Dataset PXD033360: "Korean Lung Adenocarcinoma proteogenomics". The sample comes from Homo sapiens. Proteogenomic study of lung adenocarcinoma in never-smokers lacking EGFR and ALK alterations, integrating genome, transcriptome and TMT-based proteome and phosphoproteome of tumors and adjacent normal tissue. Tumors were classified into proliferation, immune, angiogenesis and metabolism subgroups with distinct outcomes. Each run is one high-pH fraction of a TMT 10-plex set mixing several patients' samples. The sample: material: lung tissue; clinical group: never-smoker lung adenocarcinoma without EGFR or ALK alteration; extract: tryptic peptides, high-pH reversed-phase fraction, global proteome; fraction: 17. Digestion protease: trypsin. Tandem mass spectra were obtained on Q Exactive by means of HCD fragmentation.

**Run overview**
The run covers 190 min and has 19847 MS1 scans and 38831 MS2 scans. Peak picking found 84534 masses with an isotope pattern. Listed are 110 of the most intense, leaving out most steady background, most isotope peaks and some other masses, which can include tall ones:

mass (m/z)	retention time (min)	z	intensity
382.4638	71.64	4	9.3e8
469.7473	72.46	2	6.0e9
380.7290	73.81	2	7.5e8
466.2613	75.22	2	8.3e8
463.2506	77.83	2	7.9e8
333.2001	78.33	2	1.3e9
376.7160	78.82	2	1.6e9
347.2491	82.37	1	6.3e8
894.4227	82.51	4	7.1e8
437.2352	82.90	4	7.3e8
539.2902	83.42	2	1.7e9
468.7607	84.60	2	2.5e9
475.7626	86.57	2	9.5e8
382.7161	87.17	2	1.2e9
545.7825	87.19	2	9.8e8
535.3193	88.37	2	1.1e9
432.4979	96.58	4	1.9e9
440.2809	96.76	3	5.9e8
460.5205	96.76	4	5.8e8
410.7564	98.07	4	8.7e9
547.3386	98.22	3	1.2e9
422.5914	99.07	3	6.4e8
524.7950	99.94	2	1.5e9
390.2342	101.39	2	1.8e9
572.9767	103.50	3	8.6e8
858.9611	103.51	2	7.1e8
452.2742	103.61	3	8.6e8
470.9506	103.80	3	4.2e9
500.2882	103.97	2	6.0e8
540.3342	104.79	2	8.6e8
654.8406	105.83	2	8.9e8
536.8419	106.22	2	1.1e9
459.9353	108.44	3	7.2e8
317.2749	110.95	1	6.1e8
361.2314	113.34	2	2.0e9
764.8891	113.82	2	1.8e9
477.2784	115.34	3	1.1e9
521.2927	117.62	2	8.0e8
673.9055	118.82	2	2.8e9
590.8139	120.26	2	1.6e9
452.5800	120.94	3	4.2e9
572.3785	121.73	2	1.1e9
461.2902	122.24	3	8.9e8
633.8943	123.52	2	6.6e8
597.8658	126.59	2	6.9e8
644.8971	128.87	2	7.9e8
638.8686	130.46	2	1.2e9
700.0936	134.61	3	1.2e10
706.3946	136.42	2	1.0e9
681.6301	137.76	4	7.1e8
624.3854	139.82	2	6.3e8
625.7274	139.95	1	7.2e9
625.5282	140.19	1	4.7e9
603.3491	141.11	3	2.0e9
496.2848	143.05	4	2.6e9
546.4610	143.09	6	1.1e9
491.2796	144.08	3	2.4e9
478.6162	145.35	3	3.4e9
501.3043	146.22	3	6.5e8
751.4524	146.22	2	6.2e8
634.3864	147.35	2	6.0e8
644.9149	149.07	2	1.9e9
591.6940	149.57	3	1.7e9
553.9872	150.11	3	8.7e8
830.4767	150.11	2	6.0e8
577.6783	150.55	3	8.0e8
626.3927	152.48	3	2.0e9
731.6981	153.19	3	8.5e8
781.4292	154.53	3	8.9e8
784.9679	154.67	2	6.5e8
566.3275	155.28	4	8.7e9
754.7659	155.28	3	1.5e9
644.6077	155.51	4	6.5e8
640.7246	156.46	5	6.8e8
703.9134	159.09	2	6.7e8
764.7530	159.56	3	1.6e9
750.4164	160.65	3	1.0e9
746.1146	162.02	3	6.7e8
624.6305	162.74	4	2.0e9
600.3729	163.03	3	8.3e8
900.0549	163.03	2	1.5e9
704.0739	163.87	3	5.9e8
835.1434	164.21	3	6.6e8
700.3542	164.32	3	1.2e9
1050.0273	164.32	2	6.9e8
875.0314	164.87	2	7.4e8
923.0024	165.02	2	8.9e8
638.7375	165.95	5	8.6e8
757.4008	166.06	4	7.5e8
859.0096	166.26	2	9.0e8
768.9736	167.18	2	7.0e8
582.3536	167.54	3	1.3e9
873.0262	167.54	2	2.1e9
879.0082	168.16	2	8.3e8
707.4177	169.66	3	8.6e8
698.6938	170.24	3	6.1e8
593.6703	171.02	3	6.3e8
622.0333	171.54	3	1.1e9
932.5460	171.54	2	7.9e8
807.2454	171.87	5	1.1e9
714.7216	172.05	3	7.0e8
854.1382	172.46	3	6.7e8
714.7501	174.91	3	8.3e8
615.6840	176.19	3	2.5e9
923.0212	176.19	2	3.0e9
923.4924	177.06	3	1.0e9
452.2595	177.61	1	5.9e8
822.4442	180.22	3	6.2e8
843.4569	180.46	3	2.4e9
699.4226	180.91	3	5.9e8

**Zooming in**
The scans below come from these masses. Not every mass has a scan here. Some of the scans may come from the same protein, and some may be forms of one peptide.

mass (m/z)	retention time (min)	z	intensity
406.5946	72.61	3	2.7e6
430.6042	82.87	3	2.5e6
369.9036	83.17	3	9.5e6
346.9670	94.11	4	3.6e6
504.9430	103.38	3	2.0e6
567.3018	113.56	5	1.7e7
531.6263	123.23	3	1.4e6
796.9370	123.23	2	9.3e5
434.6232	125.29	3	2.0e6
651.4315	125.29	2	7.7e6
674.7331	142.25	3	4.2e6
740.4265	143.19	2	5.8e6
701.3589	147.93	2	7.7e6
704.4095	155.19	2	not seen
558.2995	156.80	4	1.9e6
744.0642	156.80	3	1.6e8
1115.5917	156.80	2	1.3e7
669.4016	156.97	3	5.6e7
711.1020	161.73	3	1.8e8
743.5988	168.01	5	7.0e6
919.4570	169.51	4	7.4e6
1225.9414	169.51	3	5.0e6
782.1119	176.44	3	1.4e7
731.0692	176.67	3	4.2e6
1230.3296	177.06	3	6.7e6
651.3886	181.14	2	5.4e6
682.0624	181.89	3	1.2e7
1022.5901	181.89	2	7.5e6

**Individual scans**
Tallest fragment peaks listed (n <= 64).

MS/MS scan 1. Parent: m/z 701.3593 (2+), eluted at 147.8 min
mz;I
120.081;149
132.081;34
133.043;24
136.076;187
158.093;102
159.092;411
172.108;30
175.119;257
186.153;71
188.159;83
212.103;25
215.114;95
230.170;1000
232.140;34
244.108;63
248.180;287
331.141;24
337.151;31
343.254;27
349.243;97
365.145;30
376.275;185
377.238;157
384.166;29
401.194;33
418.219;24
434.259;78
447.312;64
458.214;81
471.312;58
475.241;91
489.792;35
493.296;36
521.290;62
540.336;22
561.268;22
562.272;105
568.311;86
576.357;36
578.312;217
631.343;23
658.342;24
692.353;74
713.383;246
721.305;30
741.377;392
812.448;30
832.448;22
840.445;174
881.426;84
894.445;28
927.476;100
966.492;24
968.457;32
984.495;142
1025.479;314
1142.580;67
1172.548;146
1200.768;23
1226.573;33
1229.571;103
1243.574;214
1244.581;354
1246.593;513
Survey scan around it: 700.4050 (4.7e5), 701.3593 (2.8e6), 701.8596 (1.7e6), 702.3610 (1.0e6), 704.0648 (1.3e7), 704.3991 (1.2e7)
Ion assignments: {"175.119": "y(1) +R", "232.140": "y(2) +G", "418.219": "y(3) +W", "475.241": "y(4) +G", "562.272": "y(5) +S", "881.426": "y(8) +GYV", "968.457": "y(9) +S", "1025.479": "y(10) +G", "377.238": "b(1) +(+229.16)-F", "434.259": "b(2) +G", "521.290": "b(3) +S", "578.312": "b(4) +G", "741.377": "b(5) +Y", "840.445": "b(6) +V", "927.476": "b(7) +S", "984.495": "b(8) +G", "158.093": "y(1)-NH3", "215.114": "y(2)-NH3", "401.194": "y(3)-NH3", "458.214": "y(4)-NH3", "966.492": "b(8)-H2O", "349.243": "a(1)", "493.296": "a(3)", "713.383": "a(5)", "812.448": "a(6)", "692.353": "precursor-H2O²⁺", "244.108": "int(GW)", "331.141": "int(SGW)", "365.145": "int(GSGY)", "120.081": "F immonium", "136.076": "Y immonium", "159.092": "W immonium", "230.170": "whole tag"}
Candidate sequences:
* (+229.16)-FGSGYVSGWGR (very high)
Protein: Coagulation factor IX (F9, P00740)

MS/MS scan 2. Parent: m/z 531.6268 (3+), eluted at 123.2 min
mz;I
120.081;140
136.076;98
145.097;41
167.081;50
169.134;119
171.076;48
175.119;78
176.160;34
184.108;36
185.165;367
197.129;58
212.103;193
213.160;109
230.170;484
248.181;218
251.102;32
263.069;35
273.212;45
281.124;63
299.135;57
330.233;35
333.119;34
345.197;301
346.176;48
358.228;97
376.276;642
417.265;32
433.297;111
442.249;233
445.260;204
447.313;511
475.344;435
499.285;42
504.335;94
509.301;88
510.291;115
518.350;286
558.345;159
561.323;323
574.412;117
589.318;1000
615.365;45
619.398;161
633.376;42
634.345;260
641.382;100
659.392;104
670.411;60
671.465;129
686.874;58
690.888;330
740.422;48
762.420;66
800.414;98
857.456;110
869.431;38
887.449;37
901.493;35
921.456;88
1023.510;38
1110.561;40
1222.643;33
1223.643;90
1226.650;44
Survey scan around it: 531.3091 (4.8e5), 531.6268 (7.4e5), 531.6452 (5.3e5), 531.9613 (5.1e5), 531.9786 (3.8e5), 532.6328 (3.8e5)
Ion assignments: {"376.276": "y(1) +K(+229.16)", "447.313": "y(2) +A", "518.350": "y(3) +A", "619.398": "y(4) +T", "345.197": "b(1) +(+229.16)-D", "442.249": "b(2) +P", "589.318": "b(3) +F", "800.414": "b(5) +PN", "887.449": "b(6) +S", "869.431": "b(6)-H2O", "561.323": "a(3)", "184.108": "int(PN-CO)", "212.103": "int(PN)", "281.124": "int(PNS-H2O)", "299.135": "int(PNS)", "120.081": "F immonium", "230.170": "whole tag"}
Candidate sequences:
* (+229.16)-DPFPNSSTAAK(+229.16) (very high)
Protein: Disintegrin and metalloproteinase domain-containing protein 17 (ADAM17, P78536)

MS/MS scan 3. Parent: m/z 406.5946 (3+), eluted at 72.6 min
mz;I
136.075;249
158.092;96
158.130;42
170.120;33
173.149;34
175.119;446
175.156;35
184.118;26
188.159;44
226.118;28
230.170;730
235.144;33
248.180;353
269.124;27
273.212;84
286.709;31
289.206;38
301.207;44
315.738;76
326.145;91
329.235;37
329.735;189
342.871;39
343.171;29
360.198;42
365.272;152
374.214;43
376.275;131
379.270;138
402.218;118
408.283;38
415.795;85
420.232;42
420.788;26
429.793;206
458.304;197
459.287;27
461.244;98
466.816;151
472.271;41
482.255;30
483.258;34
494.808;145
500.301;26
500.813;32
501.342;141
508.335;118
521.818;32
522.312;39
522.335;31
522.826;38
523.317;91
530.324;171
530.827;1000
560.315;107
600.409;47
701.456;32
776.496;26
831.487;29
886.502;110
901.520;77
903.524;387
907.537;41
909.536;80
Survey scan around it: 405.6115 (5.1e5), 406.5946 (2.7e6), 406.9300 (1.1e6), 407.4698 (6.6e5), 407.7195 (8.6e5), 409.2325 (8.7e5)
Ion assignments: {"175.119": "y(1) +R", "360.198": "y(3) +GQ", "461.244": "y(4) +T", "560.315": "y(5) +V", "459.287": "y(6)²⁺ +K(+229.16)", "301.207": "b(1) +(+229.16)-A", "329.735": "b(2)²⁺ +K(+229.16)", "379.270": "b(3)²⁺ +V", "429.793": "b(4)²⁺ +T", "458.304": "b(5)²⁺ +G", "522.335": "b(6)²⁺ +Q", "158.092": "y(1)-NH3", "343.171": "y(3)-NH3", "420.788": "b(4)-H2O²⁺", "273.212": "a(1)", "230.170": "whole tag"}
Candidate sequences:
* (+229.16)-AK(+229.16)VTGQR (very high)
Protein: Filamin-B (FLNB, O75369)

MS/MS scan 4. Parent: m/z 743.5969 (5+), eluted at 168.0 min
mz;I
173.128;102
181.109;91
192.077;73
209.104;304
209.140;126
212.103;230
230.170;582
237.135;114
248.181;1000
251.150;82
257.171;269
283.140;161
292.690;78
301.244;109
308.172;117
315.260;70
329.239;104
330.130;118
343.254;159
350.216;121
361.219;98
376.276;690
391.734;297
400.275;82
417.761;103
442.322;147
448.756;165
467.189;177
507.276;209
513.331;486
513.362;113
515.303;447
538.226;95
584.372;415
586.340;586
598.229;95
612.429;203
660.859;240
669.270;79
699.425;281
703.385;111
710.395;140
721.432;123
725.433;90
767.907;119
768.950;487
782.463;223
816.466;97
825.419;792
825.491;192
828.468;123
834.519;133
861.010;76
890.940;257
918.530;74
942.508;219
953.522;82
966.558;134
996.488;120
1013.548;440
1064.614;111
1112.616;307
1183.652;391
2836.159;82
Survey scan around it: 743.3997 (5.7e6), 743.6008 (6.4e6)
Ion assignments: no assignments
Candidate sequences: none found

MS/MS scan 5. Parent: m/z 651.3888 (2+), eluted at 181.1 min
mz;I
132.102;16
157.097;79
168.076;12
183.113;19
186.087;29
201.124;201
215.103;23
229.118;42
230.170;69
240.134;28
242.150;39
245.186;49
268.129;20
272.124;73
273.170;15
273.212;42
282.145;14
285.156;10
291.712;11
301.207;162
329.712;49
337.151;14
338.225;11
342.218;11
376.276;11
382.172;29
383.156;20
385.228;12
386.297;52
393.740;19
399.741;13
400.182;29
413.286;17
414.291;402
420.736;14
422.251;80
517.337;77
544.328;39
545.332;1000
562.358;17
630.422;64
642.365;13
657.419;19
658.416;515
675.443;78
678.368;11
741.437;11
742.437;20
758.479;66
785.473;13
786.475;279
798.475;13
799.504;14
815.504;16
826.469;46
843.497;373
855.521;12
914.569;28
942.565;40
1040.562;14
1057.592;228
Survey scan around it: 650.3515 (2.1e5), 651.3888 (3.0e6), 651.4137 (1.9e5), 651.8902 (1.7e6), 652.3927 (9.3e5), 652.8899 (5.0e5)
Ion assignments: {"132.102": "y(1) +L", "245.186": "y(2) +L", "301.207": "b(1) +(+229.16)-A", "414.291": "b(2) +L", "545.332": "b(3) +M", "658.416": "b(4) +L", "786.475": "b(5) +Q", "843.497": "b(6) +G", "942.565": "b(7) +V", "1057.592": "b(8) +D", "826.469": "b(6)-NH3", "1040.562": "b(8)-NH3", "273.212": "a(1)", "386.297": "a(2)", "517.337": "a(3)", "630.422": "a(4)", "758.479": "a(5)", "815.504": "a(6)", "914.569": "a(7)", "157.097": "int(GV)", "186.087": "int(QG)", "201.124": "int(DL-CO)", "215.103": "int(VD)", "229.118": "int(DL)", "242.150": "int(LQ)", "272.124": "int(GVD)", "285.156": "int(QGV)", "400.182": "int(QGVD)", "230.170": "whole tag"}
Candidate sequences:
* (+229.16)-ALMLQGVDLL (very high)
Protein: 60 kDa heat shock protein, mitochondrial (HSPD1, P10809)

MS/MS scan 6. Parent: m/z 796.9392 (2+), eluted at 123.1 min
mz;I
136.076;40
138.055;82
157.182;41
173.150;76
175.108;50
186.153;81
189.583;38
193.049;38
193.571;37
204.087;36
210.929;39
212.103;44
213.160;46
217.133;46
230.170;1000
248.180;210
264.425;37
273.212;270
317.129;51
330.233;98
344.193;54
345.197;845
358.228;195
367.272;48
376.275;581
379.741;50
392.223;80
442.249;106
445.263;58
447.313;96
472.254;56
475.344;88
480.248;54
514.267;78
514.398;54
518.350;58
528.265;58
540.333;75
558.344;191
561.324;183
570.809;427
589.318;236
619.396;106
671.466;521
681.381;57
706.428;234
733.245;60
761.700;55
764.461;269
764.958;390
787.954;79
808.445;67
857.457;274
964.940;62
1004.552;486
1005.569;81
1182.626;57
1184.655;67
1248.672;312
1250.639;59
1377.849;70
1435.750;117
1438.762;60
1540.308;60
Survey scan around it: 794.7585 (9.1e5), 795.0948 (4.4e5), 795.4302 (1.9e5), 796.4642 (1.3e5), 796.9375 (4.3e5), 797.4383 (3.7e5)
Same neutral mass as scan 2, at another charge and at about the same time. Recurring here: that scan's b(1), b(2), b(3), y(1), y(2), y(3) and y(4).
Ion assignments: {"376.275": "y(1) +K(+229.16)", "447.313": "y(2) +A", "518.350": "y(3) +A", "619.396": "y(4) +T", "706.428": "y(5) +S", "1004.552": "y(8) +PNS", "1248.672": "y(10) +PF", "345.197": "b(1) +(+229.16)-D", "442.249": "b(2) +P", "589.318": "b(3) +F", "561.324": "a(3)", "230.170": "whole tag"}
Candidate sequences:
* (+229.16)-DPFPNSSTAAK(+229.16) (very high)
Protein: Disintegrin and metalloproteinase domain-containing protein 17 (ADAM17, P78536)

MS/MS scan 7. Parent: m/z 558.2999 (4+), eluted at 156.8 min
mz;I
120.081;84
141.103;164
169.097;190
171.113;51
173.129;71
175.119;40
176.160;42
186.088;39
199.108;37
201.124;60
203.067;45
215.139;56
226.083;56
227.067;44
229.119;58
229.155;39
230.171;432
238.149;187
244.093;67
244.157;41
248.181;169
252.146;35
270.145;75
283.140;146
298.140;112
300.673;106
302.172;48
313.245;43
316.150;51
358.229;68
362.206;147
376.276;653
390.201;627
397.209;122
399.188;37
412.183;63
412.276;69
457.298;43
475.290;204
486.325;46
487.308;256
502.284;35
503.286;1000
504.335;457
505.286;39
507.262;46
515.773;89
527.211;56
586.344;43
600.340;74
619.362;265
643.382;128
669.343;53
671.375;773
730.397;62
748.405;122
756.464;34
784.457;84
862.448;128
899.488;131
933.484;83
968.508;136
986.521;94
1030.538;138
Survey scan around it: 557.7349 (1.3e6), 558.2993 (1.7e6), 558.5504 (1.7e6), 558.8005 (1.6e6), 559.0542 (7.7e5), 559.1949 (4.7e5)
Ion assignments: {"376.276": "y(1) +K(+229.16)", "504.335": "y(2) +Q", "619.362": "y(3) +D", "748.405": "y(4) +E", "862.448": "y(5) +N", "933.484": "y(6) +A", "1030.538": "y(7) +P", "515.773": "y(7)²⁺", "390.201": "b(1) +(+229.16)-C(+57.02)", "503.286": "b(2) +I", "600.340": "b(3) +P", "671.375": "b(4) +A", "784.457": "b(5) +L", "899.488": "b(6) +D", "986.521": "b(7) +S", "486.325": "y(2)-H2O", "487.308": "y(2)-NH3", "244.157": "y(2)-NH3²⁺", "730.397": "y(4)-H2O", "507.262": "y(7)-NH3²⁺", "968.508": "b(7)-H2O", "362.206": "a(1)", "475.290": "a(2)", "643.382": "a(4)", "756.464": "a(5)", "141.103": "int(PA-CO)", "169.097": "int(PA)", "171.113": "int(TP-CO)", "173.129": "int(SL-CO)", "186.088": "int(AN)", "199.108": "int(TP)", "201.124": "int(SL)", "203.067": "int(DS)", "215.139": "int(LT)", "226.083": "int(NE-H2O)", "229.119": "int(LD)", "244.093": "int(NE)", "270.145": "int(TPA)", "283.140": "int(PAN)", "298.140": "int(LDS-H2O)", "302.172": "int(SLT)", "316.150": "int(LDS)", "397.209": "int(PALD)", "412.183": "int(PANE)", "527.211": "int(PANED)", "230.171": "whole tag"}
Candidate sequences:
* (+229.16)-C(+57.02)IPALDSLTPANEDQK(+229.16) (very high)
Protein: 60 kDa heat shock protein, mitochondrial (HSPD1, P10809)

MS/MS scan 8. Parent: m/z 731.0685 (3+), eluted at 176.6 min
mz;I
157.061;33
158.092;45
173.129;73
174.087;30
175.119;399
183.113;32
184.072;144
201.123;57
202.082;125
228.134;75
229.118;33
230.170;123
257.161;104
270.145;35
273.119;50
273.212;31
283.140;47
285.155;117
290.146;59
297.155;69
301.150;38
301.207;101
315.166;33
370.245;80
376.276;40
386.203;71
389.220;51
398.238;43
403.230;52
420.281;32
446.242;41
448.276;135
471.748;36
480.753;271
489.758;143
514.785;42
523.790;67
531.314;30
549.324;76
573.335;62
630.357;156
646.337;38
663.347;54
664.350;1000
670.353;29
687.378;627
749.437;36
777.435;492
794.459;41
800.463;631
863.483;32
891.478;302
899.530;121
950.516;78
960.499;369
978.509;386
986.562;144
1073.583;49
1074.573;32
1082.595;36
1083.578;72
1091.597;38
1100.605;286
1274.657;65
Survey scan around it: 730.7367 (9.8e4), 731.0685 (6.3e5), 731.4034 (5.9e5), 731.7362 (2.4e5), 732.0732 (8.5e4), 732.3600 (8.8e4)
Ion assignments: {"175.119": "y(1) +R", "290.146": "y(2) +D", "403.230": "y(3) +L", "573.335": "y(5) +GI", "630.357": "y(6) +G", "687.378": "y(7) +G", "800.463": "y(8) +L", "899.530": "y(9) +V", "986.562": "y(10) +S", "1100.605": "y(11) +N", "301.207": "b(1) +(+229.16)-A", "448.276": "b(2) +F", "549.324": "b(3) +T", "664.350": "b(4) +D", "777.435": "b(5) +L", "891.478": "b(6) +N", "978.509": "b(7) +S", "1091.597": "b(8) +I", "158.092": "y(1)-NH3", "273.119": "y(2)-NH3", "386.203": "y(3)-NH3", "670.353": "y(7)-NH3", "1082.595": "y(11)-H2O", "1083.578": "y(11)-NH3", "531.314": "b(3)-H2O", "646.337": "b(4)-H2O", "960.499": "b(7)-H2O", "1073.583": "b(8)-H2O", "1074.573": "b(8)-NH3", "1274.657": "b(10)-H2O", "273.212": "a(1)", "420.281": "a(2)", "749.437": "a(5)", "863.483": "a(6)", "950.516": "a(7)", "173.129": "int(SI-CO)", "174.087": "int(NS-CO)", "183.113": "int(SI-H2O)", "184.072": "int(NS-H2O)", "201.123": "int(SI)", "202.082": "int(NS)", "228.134": "int(LN)", "229.118": "int(DL)", "283.140": "int(NSV-H2O)", "285.155": "int(LGGG)", "297.155": "int(LNS-H2O)", "301.150": "int(NSV)", "315.166": "int(LNS)", "230.170": "whole tag"}
Candidate sequences:
* (+229.16)-AFTDLNSINSVLGGGILDR (very high)
Protein: Prominin-1 (PROM1, O43490)

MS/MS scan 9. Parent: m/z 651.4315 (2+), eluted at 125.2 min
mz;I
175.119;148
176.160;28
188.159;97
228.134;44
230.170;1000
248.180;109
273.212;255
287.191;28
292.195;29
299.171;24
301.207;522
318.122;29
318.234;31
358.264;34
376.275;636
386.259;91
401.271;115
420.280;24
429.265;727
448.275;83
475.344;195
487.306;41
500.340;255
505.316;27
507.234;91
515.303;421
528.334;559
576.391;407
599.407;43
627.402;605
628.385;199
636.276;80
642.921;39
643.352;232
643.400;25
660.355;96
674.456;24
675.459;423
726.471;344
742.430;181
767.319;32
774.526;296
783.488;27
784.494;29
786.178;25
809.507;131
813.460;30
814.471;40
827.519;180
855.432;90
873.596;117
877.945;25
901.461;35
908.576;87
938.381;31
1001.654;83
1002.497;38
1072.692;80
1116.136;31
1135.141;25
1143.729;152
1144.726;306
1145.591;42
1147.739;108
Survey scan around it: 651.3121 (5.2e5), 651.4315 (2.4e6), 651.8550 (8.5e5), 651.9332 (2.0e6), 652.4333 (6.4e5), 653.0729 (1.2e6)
Ion assignments: {"376.275": "y(1) +K(+229.16)", "475.344": "y(2) +V", "576.391": "y(3) +T", "675.459": "y(4) +V", "774.526": "y(5) +V", "873.596": "y(6) +V", "1001.654": "y(7) +Q", "301.207": "b(1) +(+229.16)-A", "429.265": "b(2) +Q", "528.334": "b(3) +V", "627.402": "b(4) +V", "726.471": "b(5) +V", "827.519": "b(6) +T", "358.264": "y(1)-H2O", "809.507": "b(6)-H2O", "908.576": "b(7)-H2O", "273.212": "a(1)", "401.271": "a(2)", "500.340": "a(3)", "599.407": "a(4)", "642.921": "precursor-NH3²⁺", "228.134": "int(QV)", "230.170": "whole tag"}
Candidate sequences:
* (+229.16)-AQVVVTVK(+229.16) (very high)
Protein: Protocadherin-1 (PCDH1, Q08174)
Probable co-eluting peptide: (+229.16)-AFPDSPGLNR, 2+, precursor 651.85. Ions: y(1) 175.119, b(2) 448.275, y(6) 643.352, b(4) 660.355, y(8) 855.432, b(7) 901.461, y(9) 1002.497

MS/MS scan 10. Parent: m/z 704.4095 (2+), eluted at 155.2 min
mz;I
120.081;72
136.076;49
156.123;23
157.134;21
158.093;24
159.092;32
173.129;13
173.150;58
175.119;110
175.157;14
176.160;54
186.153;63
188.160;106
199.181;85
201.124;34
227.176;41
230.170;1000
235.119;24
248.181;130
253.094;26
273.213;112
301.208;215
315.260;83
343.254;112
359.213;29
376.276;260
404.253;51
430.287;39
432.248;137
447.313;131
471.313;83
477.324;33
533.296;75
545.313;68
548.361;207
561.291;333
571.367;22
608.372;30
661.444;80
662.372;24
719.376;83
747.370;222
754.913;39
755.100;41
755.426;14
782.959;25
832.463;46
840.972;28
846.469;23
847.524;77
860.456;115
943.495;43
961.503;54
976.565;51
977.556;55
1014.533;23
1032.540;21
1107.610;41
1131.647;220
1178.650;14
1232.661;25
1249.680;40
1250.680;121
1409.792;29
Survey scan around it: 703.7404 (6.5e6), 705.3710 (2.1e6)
Ion assignments: {"376.276": "y(1) +K(+229.16)", "447.313": "y(2) +A", "548.361": "y(3) +T", "661.444": "y(4) +I", "847.524": "y(5) +W", "976.565": "y(6) +E", "1107.610": "y(7) +M", "301.208": "b(1) +(+229.16)-A", "432.248": "b(2) +M", "561.291": "b(3) +E", "747.370": "b(4) +W", "860.456": "b(5) +I", "961.503": "b(6) +T", "1032.540": "b(7) +A", "430.287": "y(2)-NH3", "943.495": "b(6)-H2O", "1014.533": "b(7)-H2O", "273.213": "a(1)", "404.253": "a(2)", "533.296": "a(3)", "719.376": "a(4)", "832.463": "a(5)", "159.092": "W immonium", "230.170": "whole tag"}
Candidate sequences:
* (+229.16)-AMEWITAK(+229.16) (very high)
Protein: ATP-dependent 6-phosphofructokinase, platelet type (PFKP, Q01813)

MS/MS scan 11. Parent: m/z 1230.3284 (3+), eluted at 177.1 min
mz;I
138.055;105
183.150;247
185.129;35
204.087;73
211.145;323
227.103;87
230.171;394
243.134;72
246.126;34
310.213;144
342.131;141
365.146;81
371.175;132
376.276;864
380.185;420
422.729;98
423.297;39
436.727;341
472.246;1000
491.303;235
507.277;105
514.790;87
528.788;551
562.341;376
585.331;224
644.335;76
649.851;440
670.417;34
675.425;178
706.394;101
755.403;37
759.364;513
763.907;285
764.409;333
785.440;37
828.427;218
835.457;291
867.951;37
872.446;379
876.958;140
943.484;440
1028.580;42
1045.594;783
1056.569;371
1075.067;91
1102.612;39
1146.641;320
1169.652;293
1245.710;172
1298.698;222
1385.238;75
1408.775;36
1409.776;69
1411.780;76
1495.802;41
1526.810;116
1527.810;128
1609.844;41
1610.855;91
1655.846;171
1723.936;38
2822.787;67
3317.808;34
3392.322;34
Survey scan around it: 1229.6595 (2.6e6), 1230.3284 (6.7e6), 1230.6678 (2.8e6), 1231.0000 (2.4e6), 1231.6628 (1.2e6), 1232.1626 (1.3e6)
Ion assignments: {"376.276": "y(1) +K(+229.16)", "491.303": "y(2) +D", "562.341": "y(3) +A", "675.425": "y(4) +I", "835.457": "y(5) +C(+57.02)", "1045.594": "y(7) +PI", "1146.641": "y(8) +T", "1245.710": "y(9) +V", "1408.775": "y(10) +Y", "1495.802": "y(11) +S", "1609.844": "y(12) +N", "507.277": "b(2) +(+229.16)-YN", "644.335": "b(3) +H", "759.364": "b(4) +D", "380.185": "b(4)²⁺", "872.446": "b(5) +I", "436.727": "b(5)²⁺", "943.484": "b(6) +A", "472.246": "b(6)²⁺", "1056.569": "b(7) +L", "528.788": "b(7)²⁺", "1169.652": "b(8) +L", "585.331": "b(8)²⁺", "1298.698": "b(9) +E", "649.851": "b(9)²⁺", "1411.780": "b(10) +L", "706.394": "b(10)²⁺", "1526.810": "b(11) +D", "763.907": "b(11)²⁺", "1655.846": "b(12) +E", "828.427": "b(12)²⁺", "876.958": "b(13)²⁺ +P", "514.790": "y(7)-NH3²⁺", "867.951": "b(13)-H2O²⁺", "1028.580": "a(7)", "183.150": "int(PL-CO)", "185.129": "int(IA)", "211.145": "int(PL)", "227.103": "int(EP)", "243.134": "int(LE)", "310.213": "int(PLV)", "342.131": "int(DEP)", "365.146": "int(NSY)", "371.175": "int(PIC(+57.02))", "423.297": "int(PLVL)", "230.171": "whole tag", "764.409": "b(11)²⁺+i", "1409.776": "y(10)+i", "1527.810": "b(11)+i", "1610.855": "y(12)+i"}
Candidate sequences:
* (+229.16)-YNHDIALLELDEPLVLNSYVTPIC(+57.02)IADK(+229.16) isolated at M+2 (low)
* (+229.16)-YNHDIALLELDEPLVLN(+0.98)SYVTPIC(+57.02)IADK(+229.16) isolated at M+1 (very low)
A deamidated peptide is hard to tell from a heavier isotope of the unmodified one.
Protein: Coagulation factor IX (F9, P00740)

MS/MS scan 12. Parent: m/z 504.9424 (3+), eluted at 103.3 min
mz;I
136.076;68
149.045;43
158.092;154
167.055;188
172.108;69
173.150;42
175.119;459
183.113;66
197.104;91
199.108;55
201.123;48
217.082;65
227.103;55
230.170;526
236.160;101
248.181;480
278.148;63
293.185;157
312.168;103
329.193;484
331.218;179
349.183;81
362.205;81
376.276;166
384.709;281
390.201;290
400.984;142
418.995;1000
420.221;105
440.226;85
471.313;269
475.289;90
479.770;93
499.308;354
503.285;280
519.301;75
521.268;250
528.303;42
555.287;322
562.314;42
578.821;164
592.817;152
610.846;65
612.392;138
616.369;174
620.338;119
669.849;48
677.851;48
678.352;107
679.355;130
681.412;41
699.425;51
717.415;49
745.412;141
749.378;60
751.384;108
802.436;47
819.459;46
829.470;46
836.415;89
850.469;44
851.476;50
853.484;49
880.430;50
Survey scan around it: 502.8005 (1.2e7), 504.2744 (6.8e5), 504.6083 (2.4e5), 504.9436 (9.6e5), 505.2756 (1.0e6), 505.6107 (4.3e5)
Ion assignments: {"175.119": "y(1) +R", "329.193": "y(3) +PG", "555.287": "y(5) +PE", "278.148": "y(5)²⁺", "384.709": "y(7)²⁺ +GR", "562.314": "y(10)²⁺ +LLE", "390.201": "b(1) +(+229.16)-C(+57.02)", "503.285": "b(2) +L", "616.369": "b(3) +L", "745.412": "b(4) +E", "802.436": "b(5) +G", "479.770": "b(6)²⁺ +R", "592.817": "b(8)²⁺ +PE", "669.849": "b(10)²⁺ +PG", "158.092": "y(1)-NH3", "312.168": "y(3)-NH3", "440.226": "y(4)-H2O", "751.384": "y(7)-NH3", "880.430": "y(8)-NH3", "362.205": "a(1)", "475.289": "a(2)", "717.415": "a(4)", "230.170": "whole tag"}
Candidate sequences:
* (+229.16)-C(+57.02)LLEGRPEPGR (very high)
Protein: NF-kappa-B inhibitor epsilon (NFKBIE, O00221)

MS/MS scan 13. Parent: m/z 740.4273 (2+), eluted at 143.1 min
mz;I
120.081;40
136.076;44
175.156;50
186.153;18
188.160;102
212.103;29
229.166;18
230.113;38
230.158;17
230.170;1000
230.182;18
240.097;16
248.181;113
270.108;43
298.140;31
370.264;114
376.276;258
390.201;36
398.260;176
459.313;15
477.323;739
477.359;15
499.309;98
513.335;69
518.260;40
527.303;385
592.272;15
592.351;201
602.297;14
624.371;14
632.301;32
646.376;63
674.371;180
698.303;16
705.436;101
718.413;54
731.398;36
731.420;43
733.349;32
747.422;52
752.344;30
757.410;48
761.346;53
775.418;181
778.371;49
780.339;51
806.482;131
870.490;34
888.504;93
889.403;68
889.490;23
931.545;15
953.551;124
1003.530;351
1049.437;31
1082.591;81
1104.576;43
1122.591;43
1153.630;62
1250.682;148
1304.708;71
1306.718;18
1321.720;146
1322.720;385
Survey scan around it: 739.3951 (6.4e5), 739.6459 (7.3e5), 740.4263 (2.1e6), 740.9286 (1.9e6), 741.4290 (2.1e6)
Ion assignments: {"376.276": "y(1) +K(+229.16)", "477.323": "y(2) +T", "592.351": "y(3) +D", "705.436": "y(4) +I", "806.482": "y(5) +T", "953.551": "y(6) +F", "1082.591": "y(7) +E", "1153.630": "y(8) +A", "398.260": "b(2) +(+229.16)-PA", "527.303": "b(3) +E", "674.371": "b(4) +F", "775.418": "b(5) +T", "888.504": "b(6) +I", "1003.530": "b(7) +D", "1104.576": "b(8) +T", "459.313": "y(2)-H2O", "757.410": "b(5)-H2O", "870.490": "b(6)-H2O", "370.264": "a(2)", "499.309": "a(3)", "646.376": "a(4)", "747.422": "a(5)", "731.420": "precursor-H2O²⁺", "120.081": "F immonium", "230.170": "whole tag"}
Candidate sequences:
* (+229.16)-PAEFTIDTK(+229.16) (very high)
Protein: Filamin-B (FLNB, O75369)

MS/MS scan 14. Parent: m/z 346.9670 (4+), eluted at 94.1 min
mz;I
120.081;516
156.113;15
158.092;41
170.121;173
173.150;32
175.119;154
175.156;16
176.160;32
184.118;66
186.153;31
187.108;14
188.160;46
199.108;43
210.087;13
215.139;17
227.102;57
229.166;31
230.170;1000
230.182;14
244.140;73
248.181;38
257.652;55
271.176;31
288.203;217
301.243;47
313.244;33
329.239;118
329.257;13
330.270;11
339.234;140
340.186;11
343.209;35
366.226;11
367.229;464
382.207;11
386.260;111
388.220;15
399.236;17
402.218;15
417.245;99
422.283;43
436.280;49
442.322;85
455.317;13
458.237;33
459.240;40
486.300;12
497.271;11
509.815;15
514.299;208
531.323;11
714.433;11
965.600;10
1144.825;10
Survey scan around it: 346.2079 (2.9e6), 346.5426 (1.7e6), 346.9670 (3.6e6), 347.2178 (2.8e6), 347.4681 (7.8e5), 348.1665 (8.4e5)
Ion assignments: {"175.119": "y(1) +R", "288.203": "y(2) +I", "417.245": "y(3) +E", "509.815": "y(6)²⁺ +FK(+229.16)P", "367.229": "b(1) +(+229.16)-H", "184.118": "b(1)²⁺", "514.299": "b(2) +F", "257.652": "b(2)²⁺", "436.280": "b(3)²⁺ +K(+229.16)", "158.092": "y(1)-NH3", "271.176": "y(2)-NH3", "399.236": "y(3)-H2O", "497.271": "y(4)-NH3", "339.234": "a(1)", "486.300": "a(2)", "199.108": "int(PE-CO)", "227.102": "int(PE)", "340.186": "int(PEI)", "455.317": "int(K(+229.16)P)", "120.081": "F immonium", "230.170": "whole tag"}
Candidate sequences:
* (+229.16)-HFK(+229.16)PEIR (very high)
Protein: Periodic tryptophan protein 2 homolog (PWP2, Q15269)

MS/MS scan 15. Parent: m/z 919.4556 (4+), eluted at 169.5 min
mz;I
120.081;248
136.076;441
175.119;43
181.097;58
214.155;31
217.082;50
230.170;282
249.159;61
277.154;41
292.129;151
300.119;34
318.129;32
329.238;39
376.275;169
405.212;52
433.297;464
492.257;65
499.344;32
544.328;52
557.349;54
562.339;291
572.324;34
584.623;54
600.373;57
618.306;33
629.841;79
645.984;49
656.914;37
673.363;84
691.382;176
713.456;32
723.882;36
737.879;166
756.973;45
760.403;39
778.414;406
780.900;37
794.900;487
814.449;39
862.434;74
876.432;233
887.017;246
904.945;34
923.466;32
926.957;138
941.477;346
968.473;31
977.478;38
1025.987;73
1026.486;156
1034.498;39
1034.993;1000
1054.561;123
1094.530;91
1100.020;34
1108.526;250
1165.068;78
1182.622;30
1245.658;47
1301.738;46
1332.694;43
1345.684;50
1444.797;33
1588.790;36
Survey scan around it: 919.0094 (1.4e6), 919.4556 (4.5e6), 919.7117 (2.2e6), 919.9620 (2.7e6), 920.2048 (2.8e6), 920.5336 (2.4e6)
Ion assignments: {"376.275": "y(1) +K(+229.16)", "433.297": "y(2) +G", "562.339": "y(3) +E", "691.382": "y(4) +E", "778.414": "y(5) +S", "941.477": "y(6) +Y", "1054.561": "y(7) +L", "1182.622": "y(8) +Q", "499.344": "b(3) +(+229.16)-GLV", "629.841": "b(9)²⁺", "673.363": "b(10)²⁺ +S", "737.879": "b(11)²⁺ +E", "1588.790": "b(12) +N", "794.900": "b(12)²⁺", "876.432": "b(13)²⁺ +Y", "926.957": "b(14)²⁺ +T", "977.478": "b(15)²⁺ +T", "1034.993": "b(16)²⁺ +D", "1108.526": "b(17)²⁺ +F", "1165.068": "b(18)²⁺ +I", "544.328": "y(3)-H2O", "760.403": "y(5)-H2O", "923.466": "y(6)-H2O", "968.473": "b(15)-H2O²⁺", "1025.987": "b(16)-H2O²⁺", "1026.486": "b(16)-NH3²⁺", "1100.020": "b(17)-NH3²⁺", "217.082": "int(ES)", "249.159": "int(IY-CO)", "277.154": "int(IY)", "292.129": "int(YQ)", "300.119": "int(TTD-H2O)", "318.129": "int(TTD)", "405.212": "int(IYQ)", "120.081": "F immonium", "136.076": "Y immonium", "230.170": "whole tag"}
Candidate sequences:
* (+229.16)-GLVLRNESC(+57.02)SENYTTDFIYQLYSEEGK(+229.16) isolated at M+1 (very high)
Protein: ATP-dependent 6-phosphofructokinase, platelet type (PFKP, Q01813)

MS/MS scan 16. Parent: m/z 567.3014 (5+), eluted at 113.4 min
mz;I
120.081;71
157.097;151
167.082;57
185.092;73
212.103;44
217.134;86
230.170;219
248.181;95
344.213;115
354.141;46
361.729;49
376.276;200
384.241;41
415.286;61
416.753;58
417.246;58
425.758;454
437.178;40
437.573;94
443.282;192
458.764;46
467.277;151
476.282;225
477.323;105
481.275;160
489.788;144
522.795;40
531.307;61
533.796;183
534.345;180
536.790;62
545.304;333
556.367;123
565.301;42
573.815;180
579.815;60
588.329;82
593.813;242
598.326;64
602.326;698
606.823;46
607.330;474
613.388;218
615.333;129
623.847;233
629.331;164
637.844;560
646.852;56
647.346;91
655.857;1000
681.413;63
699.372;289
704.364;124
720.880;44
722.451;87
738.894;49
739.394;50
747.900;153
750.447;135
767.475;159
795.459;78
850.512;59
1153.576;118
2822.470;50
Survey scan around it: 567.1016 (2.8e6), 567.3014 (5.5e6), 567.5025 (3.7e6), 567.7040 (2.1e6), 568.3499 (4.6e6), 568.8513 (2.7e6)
Ion assignments: {"376.276": "y(1) +K(+229.16)", "477.323": "y(2) +T", "534.345": "y(3) +G", "681.413": "y(4) +F", "795.459": "y(5) +N", "476.282": "y(6)²⁺ +R", "533.796": "y(7)²⁺ +D", "607.330": "y(8)²⁺ +F", "655.857": "y(9)²⁺ +P", "437.573": "y(9)³⁺", "699.372": "y(10)²⁺ +S", "747.900": "y(11)²⁺ +P", "344.213": "b(1) +(+229.16)-N", "443.282": "b(2) +V", "556.367": "b(3) +L", "613.388": "b(4) +G", "750.447": "b(5) +H", "467.277": "y(6)-H2O²⁺", "598.326": "y(8)-H2O²⁺", "646.852": "y(9)-H2O²⁺", "647.346": "y(9)-NH3²⁺", "738.894": "y(11)-H2O²⁺", "415.286": "a(2)", "722.451": "a(5)", "157.097": "int(PS-CO)", "167.082": "int(PS-H2O)", "185.092": "int(PS)", "120.081": "F immonium", "230.170": "whole tag", "739.394": "y(11)-H2O²⁺+i"}
Candidate sequences:
* (+229.16)-NVLGHM(+15.99)QQGGAPSPFDRNFGTK(+229.16) (high)
Protein: ATP-dependent 6-phosphofructokinase, platelet type (PFKP, Q01813)

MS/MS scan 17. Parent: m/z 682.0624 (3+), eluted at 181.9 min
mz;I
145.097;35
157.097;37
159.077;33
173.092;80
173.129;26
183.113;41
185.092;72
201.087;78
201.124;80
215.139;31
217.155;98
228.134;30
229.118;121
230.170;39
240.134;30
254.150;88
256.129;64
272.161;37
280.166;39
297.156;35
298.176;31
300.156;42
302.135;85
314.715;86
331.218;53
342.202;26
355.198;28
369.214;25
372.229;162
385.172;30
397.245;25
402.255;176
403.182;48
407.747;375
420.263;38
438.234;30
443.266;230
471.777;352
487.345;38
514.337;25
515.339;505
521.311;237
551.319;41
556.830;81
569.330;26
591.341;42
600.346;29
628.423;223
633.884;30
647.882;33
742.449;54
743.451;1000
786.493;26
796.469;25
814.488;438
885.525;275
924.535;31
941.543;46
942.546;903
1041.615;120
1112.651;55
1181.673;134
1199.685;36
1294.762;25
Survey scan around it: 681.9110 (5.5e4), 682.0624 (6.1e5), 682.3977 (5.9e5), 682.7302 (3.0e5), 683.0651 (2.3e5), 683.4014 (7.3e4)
Ion assignments: {"217.155": "y(2) +VV", "331.218": "b(1) +(+229.16)-T", "402.255": "b(2) +A", "515.339": "b(3) +L", "628.423": "b(4) +L", "743.451": "b(5) +D", "814.488": "b(6) +A", "885.525": "b(7) +A", "942.546": "b(8) +G", "1041.615": "b(9) +V", "1112.651": "b(10) +A", "1199.685": "b(11) +S", "796.469": "b(6)-H2O", "924.535": "b(8)-H2O", "1181.673": "b(11)-H2O", "1294.762": "b(12)-H2O", "487.345": "a(3)", "786.493": "a(6)", "145.097": "int(TA-CO)", "157.097": "int(GV)", "159.077": "int(AS)", "173.092": "int(TA)", "173.129": "int(SL-CO)", "183.113": "int(SL-H2O)", "201.087": "int(AE)", "201.124": "int(SL)", "215.139": "int(LT)", "228.134": "int(AGV)", "229.118": "int(LD)", "254.150": "int(ASL-H2O)", "272.161": "int(ASL)", "300.156": "int(LDA)", "302.135": "int(TAE)", "342.202": "int(LLD)", "403.182": "int(TTAE)", "230.170": "whole tag"}
Candidate sequences:
* (+229.16)-TALLDAAGVASLLTTAEVV (very high)
Protein: 60 kDa heat shock protein, mitochondrial (HSPD1, P10809)

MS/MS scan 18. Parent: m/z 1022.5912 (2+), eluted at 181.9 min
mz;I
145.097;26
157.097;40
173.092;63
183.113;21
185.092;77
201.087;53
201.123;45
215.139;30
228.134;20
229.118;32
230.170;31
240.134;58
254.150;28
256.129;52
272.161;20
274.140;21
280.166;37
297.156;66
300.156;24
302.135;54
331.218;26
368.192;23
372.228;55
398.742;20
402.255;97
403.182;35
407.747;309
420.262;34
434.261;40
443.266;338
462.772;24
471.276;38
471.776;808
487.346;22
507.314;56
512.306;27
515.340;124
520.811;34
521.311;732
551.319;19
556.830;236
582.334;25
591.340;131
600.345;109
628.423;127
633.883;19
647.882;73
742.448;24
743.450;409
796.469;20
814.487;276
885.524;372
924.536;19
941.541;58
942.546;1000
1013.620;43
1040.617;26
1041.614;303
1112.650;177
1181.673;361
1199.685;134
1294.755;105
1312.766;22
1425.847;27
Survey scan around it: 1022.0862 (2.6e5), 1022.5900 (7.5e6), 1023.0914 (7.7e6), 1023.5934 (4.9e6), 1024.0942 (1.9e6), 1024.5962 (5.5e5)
The same neutral mass as scan 17, in a different charge state and at about the same time. Shared peaks include that scan's b(4), b(5), b(6), b(7), b(8), b(9), b(10) and b(11).
Ion assignments: {"331.218": "b(1) +(+229.16)-T", "402.255": "b(2) +A", "515.340": "b(3) +L", "628.423": "b(4) +L", "743.450": "b(5) +D", "814.487": "b(6) +A", "885.524": "b(7) +A", "942.546": "b(8) +G", "1041.614": "b(9) +V", "1112.650": "b(10) +A", "1199.685": "b(11) +S", "1312.766": "b(12) +L", "1425.847": "b(13) +L", "924.536": "b(8)-H2O", "1181.673": "b(11)-H2O", "1294.755": "b(12)-H2O", "487.346": "a(3)", "1013.620": "a(9)", "145.097": "int(TA-CO)", "157.097": "int(GV)", "173.092": "int(TA)", "183.113": "int(SL-H2O)", "201.087": "int(AE)", "201.123": "int(SL)", "215.139": "int(LT)", "228.134": "int(AGV)", "229.118": "int(LD)", "254.150": "int(ASL-H2O)", "256.129": "int(TTA-H2O)", "272.161": "int(ASL)", "274.140": "int(TTA)", "300.156": "int(LDA)", "302.135": "int(TAE)", "403.182": "int(TTAE)", "230.170": "whole tag"}
Candidate sequences:
* (+229.16)-TALLDAAGVASLLTTAEVV (very high)
Protein: 60 kDa heat shock protein, mitochondrial (HSPD1, P10809)

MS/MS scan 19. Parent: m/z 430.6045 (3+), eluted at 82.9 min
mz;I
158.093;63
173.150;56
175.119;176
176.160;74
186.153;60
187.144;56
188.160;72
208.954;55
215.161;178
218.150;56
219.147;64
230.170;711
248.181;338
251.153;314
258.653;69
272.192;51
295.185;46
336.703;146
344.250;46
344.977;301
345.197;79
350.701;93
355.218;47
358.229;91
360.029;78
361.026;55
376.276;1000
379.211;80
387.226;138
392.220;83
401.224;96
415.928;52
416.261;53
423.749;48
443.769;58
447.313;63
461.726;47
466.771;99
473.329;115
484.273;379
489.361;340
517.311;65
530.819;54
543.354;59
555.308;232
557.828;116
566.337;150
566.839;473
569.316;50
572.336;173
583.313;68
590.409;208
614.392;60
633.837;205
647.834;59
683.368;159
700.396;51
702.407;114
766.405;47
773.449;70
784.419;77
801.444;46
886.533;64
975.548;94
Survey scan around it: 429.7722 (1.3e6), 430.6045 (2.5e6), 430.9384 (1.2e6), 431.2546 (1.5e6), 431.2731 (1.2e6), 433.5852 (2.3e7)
Ion assignments: {"376.276": "y(1) +K(+229.16)", "489.361": "y(2) +I", "590.409": "y(3) +T", "251.153": "b(2)²⁺ +(+229.16)-RD", "572.336": "b(3) +A", "700.396": "b(4) +Q", "350.701": "b(4)²⁺", "801.444": "b(5) +T", "401.224": "b(5)²⁺", "443.769": "y(6)-H2O²⁺", "484.273": "b(2)-NH3", "555.308": "b(3)-NH3", "683.368": "b(4)-NH3", "784.419": "b(5)-NH3", "392.220": "b(5)-H2O²⁺", "773.449": "a(5)", "230.170": "whole tag"}
Candidate sequences:
* (+229.16)-RDAQTIK(+229.16) (very high)
Protein: Prominin-1 (PROM1, O43490)

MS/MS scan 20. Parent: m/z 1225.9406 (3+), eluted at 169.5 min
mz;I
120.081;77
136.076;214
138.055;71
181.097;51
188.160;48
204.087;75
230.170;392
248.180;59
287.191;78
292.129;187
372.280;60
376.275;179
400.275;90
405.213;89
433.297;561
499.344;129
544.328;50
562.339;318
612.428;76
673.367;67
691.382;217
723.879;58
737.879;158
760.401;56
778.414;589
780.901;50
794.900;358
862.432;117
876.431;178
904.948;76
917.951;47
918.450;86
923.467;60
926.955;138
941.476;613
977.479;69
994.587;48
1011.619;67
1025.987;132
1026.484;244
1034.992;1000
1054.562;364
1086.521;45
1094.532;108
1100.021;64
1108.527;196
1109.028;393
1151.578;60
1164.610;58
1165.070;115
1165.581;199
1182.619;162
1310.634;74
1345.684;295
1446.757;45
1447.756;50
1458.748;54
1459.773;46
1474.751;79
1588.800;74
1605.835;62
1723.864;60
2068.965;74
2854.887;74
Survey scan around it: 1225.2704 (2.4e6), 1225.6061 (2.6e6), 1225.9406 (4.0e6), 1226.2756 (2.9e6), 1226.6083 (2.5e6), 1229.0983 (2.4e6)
Ion assignments: {"376.275": "y(1) +K(+229.16)", "433.297": "y(2) +G", "562.339": "y(3) +E", "691.382": "y(4) +E", "778.414": "y(5) +S", "941.476": "y(6) +Y", "1054.562": "y(7) +L", "1182.619": "y(8) +Q", "1605.835": "y(11) +FIY", "287.191": "b(1) +(+229.16)-G", "400.275": "b(2) +L", "499.344": "b(3) +V", "612.428": "b(4) +L", "1011.619": "b(7) +RNE", "1474.751": "b(11)", "737.879": "b(11)²⁺", "1588.800": "b(12) +N", "794.900": "b(12)²⁺", "876.431": "b(13)²⁺ +Y", "926.955": "b(14)²⁺ +T", "977.479": "b(15)²⁺ +T", "2068.965": "b(16) +D", "1034.992": "b(16)²⁺", "1108.527": "b(17)²⁺ +F", "1165.070": "b(18)²⁺ +I", "1310.634": "b(20)²⁺ +YQ", "544.328": "y(3)-H2O", "673.367": "y(4)-H2O", "760.401": "y(5)-H2O", "923.467": "y(6)-H2O", "1164.610": "y(8)-H2O", "994.587": "b(7)-NH3", "917.951": "b(14)-H2O²⁺", "918.450": "b(14)-NH3²⁺", "1025.987": "b(16)-H2O²⁺", "1026.484": "b(16)-NH3²⁺", "1100.021": "b(17)-NH3²⁺", "372.280": "a(2)", "1446.757": "a(11)", "292.129": "int(YQ)", "405.213": "int(IYQ)", "120.081": "F immonium", "136.076": "Y immonium", "230.170": "whole tag", "1109.028": "b(17)²⁺+i", "1165.581": "b(18)²⁺+i", "1447.756": "a(11)+i"}
Candidate sequences:
* (+229.16)-GLVLRNESC(+57.02)SENYTTDFIYQLYSEEGK(+229.16) isolated at M+2 (very high)
Protein: ATP-dependent 6-phosphofructokinase, platelet type (PFKP, Q01813)

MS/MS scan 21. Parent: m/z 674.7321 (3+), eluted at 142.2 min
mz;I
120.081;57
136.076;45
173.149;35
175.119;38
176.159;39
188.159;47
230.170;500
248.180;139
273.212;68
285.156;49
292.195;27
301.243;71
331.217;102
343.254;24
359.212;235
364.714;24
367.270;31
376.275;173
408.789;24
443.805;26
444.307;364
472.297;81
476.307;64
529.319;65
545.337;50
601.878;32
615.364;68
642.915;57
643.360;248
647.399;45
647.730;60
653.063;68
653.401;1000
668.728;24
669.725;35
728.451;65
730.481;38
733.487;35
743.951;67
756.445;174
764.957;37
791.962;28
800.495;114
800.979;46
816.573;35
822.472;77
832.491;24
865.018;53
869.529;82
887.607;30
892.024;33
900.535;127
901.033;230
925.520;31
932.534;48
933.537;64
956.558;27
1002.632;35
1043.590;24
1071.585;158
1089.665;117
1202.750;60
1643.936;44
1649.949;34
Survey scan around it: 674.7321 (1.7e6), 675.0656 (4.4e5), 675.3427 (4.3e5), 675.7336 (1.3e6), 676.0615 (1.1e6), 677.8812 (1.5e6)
Ion assignments: {"376.275": "y(1) +K(+229.16)", "367.270": "y(2)²⁺ +K(+229.16)", "476.307": "y(4)²⁺ +AM(+15.99)", "832.491": "y(11)²⁺", "359.212": "b(1) +(+229.16)-E", "472.297": "b(2) +I", "529.319": "b(3) +G", "643.360": "b(4) +N", "756.445": "b(5) +I", "869.529": "b(6) +I", "956.558": "b(7) +S", "1071.585": "b(8) +D", "816.573": "y(3)-CH4SO", "887.607": "y(4)-CH4SO", "1002.632": "y(5)-CH4SO", "1089.665": "y(6)-CH4SO", "1202.750": "y(7)-CH4SO", "800.495": "y(11)-CH4SO²⁺", "331.217": "a(1)", "444.307": "a(2)", "615.364": "a(4)", "728.451": "a(5)", "1043.590": "a(8)", "653.401": "precursor-CH4SO³⁺", "668.728": "precursor-H2O³⁺", "285.156": "int(IGN)", "230.170": "whole tag"}
Candidate sequences:
* (+229.16)-EIGNIISDAM(+15.99)K(+229.16)K(+229.16) (very high)
Protein: 60 kDa heat shock protein, mitochondrial (HSPD1, P10809)

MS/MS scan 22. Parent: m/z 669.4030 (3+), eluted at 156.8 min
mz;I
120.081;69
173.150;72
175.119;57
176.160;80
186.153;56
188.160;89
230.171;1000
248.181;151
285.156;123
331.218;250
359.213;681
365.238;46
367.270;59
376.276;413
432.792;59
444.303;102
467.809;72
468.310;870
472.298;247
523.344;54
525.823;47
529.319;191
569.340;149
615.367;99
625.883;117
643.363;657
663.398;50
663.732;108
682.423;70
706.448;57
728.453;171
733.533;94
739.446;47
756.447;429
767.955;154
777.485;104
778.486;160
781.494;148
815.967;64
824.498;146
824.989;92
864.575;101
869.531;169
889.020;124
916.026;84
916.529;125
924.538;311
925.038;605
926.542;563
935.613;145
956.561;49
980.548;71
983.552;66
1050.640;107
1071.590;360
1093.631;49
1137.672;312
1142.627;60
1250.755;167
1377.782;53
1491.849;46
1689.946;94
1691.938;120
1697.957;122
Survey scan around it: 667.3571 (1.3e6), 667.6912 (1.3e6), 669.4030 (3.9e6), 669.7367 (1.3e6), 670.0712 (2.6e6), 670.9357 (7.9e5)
Relative to scan 21, this peptide measures about 15.99 Da lighter. The peaks in common include that scan's b(3), b(4), b(5), b(6), b(7), b(8), y(1) and y(2)²⁺. Moved by the same mass, divided by the ion's charge: scan 21's y(4)²⁺ to 468.310, y(11)²⁺ to 824.498.
Ion assignments: {"376.276": "y(1) +K(+229.16)", "733.533": "y(2) +K(+229.16)", "367.270": "y(2)²⁺", "864.575": "y(3) +M", "432.792": "y(3)²⁺", "935.613": "y(4) +A", "468.310": "y(4)²⁺", "1050.640": "y(5) +D", "525.823": "y(5)²⁺", "1137.672": "y(6) +S", "569.340": "y(6)²⁺", "1250.755": "y(7) +I", "625.883": "y(7)²⁺", "682.423": "y(8)²⁺ +I", "739.446": "y(9)²⁺ +N", "767.955": "y(10)²⁺ +G", "824.498": "y(11)²⁺ +I", "359.213": "b(1) +(+229.16)-E", "472.298": "b(2) +I", "529.319": "b(3) +G", "643.363": "b(4) +N", "756.447": "b(5) +I", "869.531": "b(6) +I", "956.561": "b(7) +S", "1071.590": "b(8) +D", "1142.627": "b(9) +A", "815.967": "b(11)²⁺ +MK(+229.16)", "331.218": "a(1)", "444.303": "a(2)", "615.367": "a(4)", "728.453": "a(5)", "663.398": "precursor-H2O³⁺", "663.732": "precursor-NH3³⁺", "285.156": "int(IGN)", "230.171": "whole tag"}
Candidate sequences:
* (+229.16)-EIGNIISDAMK(+229.16)K(+229.16) (very high)
Protein: 60 kDa heat shock protein, mitochondrial (HSPD1, P10809)

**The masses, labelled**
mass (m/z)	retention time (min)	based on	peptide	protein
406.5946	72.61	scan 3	(+229.16)-AK(+229.16)VTGQR	FLNB
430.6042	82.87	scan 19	(+229.16)-RDAQTIK(+229.16)	PROM1
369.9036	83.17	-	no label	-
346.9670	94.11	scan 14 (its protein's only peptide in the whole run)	(+229.16)-HFK(+229.16)PEIR	PWP2 (rests on one peptide)
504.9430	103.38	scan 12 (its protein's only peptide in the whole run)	(+229.16)-C(+57.02)LLEGRPEPGR	NFKBIE (rests on one peptide)
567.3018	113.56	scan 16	(+229.16)-NVLGHM(+15.99)QQGGAPSPFDRNFGTK(+229.16)	PFKP
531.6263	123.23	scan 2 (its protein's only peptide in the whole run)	(+229.16)-DPFPNSSTAAK(+229.16)	ADAM17 (rests on one peptide)
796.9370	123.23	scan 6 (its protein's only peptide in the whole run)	(+229.16)-DPFPNSSTAAK(+229.16)	ADAM17 (rests on one peptide)
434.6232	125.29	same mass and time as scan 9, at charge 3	(+229.16)-AQVVVTVK(+229.16)	PCDH1
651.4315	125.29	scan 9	(+229.16)-AQVVVTVK(+229.16)	PCDH1
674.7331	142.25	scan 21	(+229.16)-EIGNIISDAM(+15.99)K(+229.16)K(+229.16)	HSPD1
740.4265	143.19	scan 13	(+229.16)-PAEFTIDTK(+229.16)	FLNB
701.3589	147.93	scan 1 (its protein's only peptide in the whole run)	(+229.16)-FGSGYVSGWGR	F9 (rests on one peptide)
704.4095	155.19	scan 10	(+229.16)-AMEWITAK(+229.16)	PFKP
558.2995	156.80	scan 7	(+229.16)-C(+57.02)IPALDSLTPANEDQK(+229.16)	HSPD1
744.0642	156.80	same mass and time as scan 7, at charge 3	(+229.16)-C(+57.02)IPALDSLTPANEDQK(+229.16)	HSPD1
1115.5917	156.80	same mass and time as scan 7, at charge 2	(+229.16)-C(+57.02)IPALDSLTPANEDQK(+229.16)	HSPD1
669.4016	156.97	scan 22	(+229.16)-EIGNIISDAMK(+229.16)K(+229.16)	HSPD1
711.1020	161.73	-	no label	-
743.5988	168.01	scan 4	no label	-
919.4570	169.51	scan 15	(+229.16)-GLVLRNESC(+57.02)SENYTTDFIYQLYSEEGK(+229.16) isolated at M+1	PFKP
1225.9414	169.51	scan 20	(+229.16)-GLVLRNESC(+57.02)SENYTTDFIYQLYSEEGK(+229.16) isolated at M+2	PFKP
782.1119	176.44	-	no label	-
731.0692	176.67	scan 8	(+229.16)-AFTDLNSINSVLGGGILDR	PROM1
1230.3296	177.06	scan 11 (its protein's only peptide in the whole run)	(+229.16)-YNHDIALLELDEPLVLNSYVTPIC(+57.02)IADK(+229.16) isolated at M+2 (uncertain)	F9 (rests on one peptide)
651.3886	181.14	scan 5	(+229.16)-ALMLQGVDLL	HSPD1
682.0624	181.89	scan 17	(+229.16)-TALLDAAGVASLLTTAEVV	HSPD1
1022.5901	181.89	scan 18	(+229.16)-TALLDAAGVASLLTTAEVV	HSPD1

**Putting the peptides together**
- Scans 1 and 11: 2 peptides of Coagulation factor IX (F9, P00740). These scans cover residues 312-339 and 348-358 of its 461 residues.
- Scans 3 and 13: 2 peptides of Filamin-B (FLNB, O75369). These scans cover residues 1058-1066 and 2469-2475 of its 2602 residues.
- Scans 5, 7, 17, 18, 21 and 22: 4 peptides of 60 kDa heat shock protein, mitochondrial (HSPD1, P10809). These scans cover residues 38-47, 181-192, 447-462 and 527-545 of its 573 residues.
- Scans 8 and 19: 2 peptides of Prominin-1 (PROM1, O43490). These scans cover residues 226-244 and 672-678 of its 865 residues.
- Scans 10, 15, 16 and 20: 3 peptides of ATP-dependent 6-phosphofructokinase, platelet type (PFKP, Q01813). These scans cover residues 633-659, 667-688 and 693-700 of its 784 residues.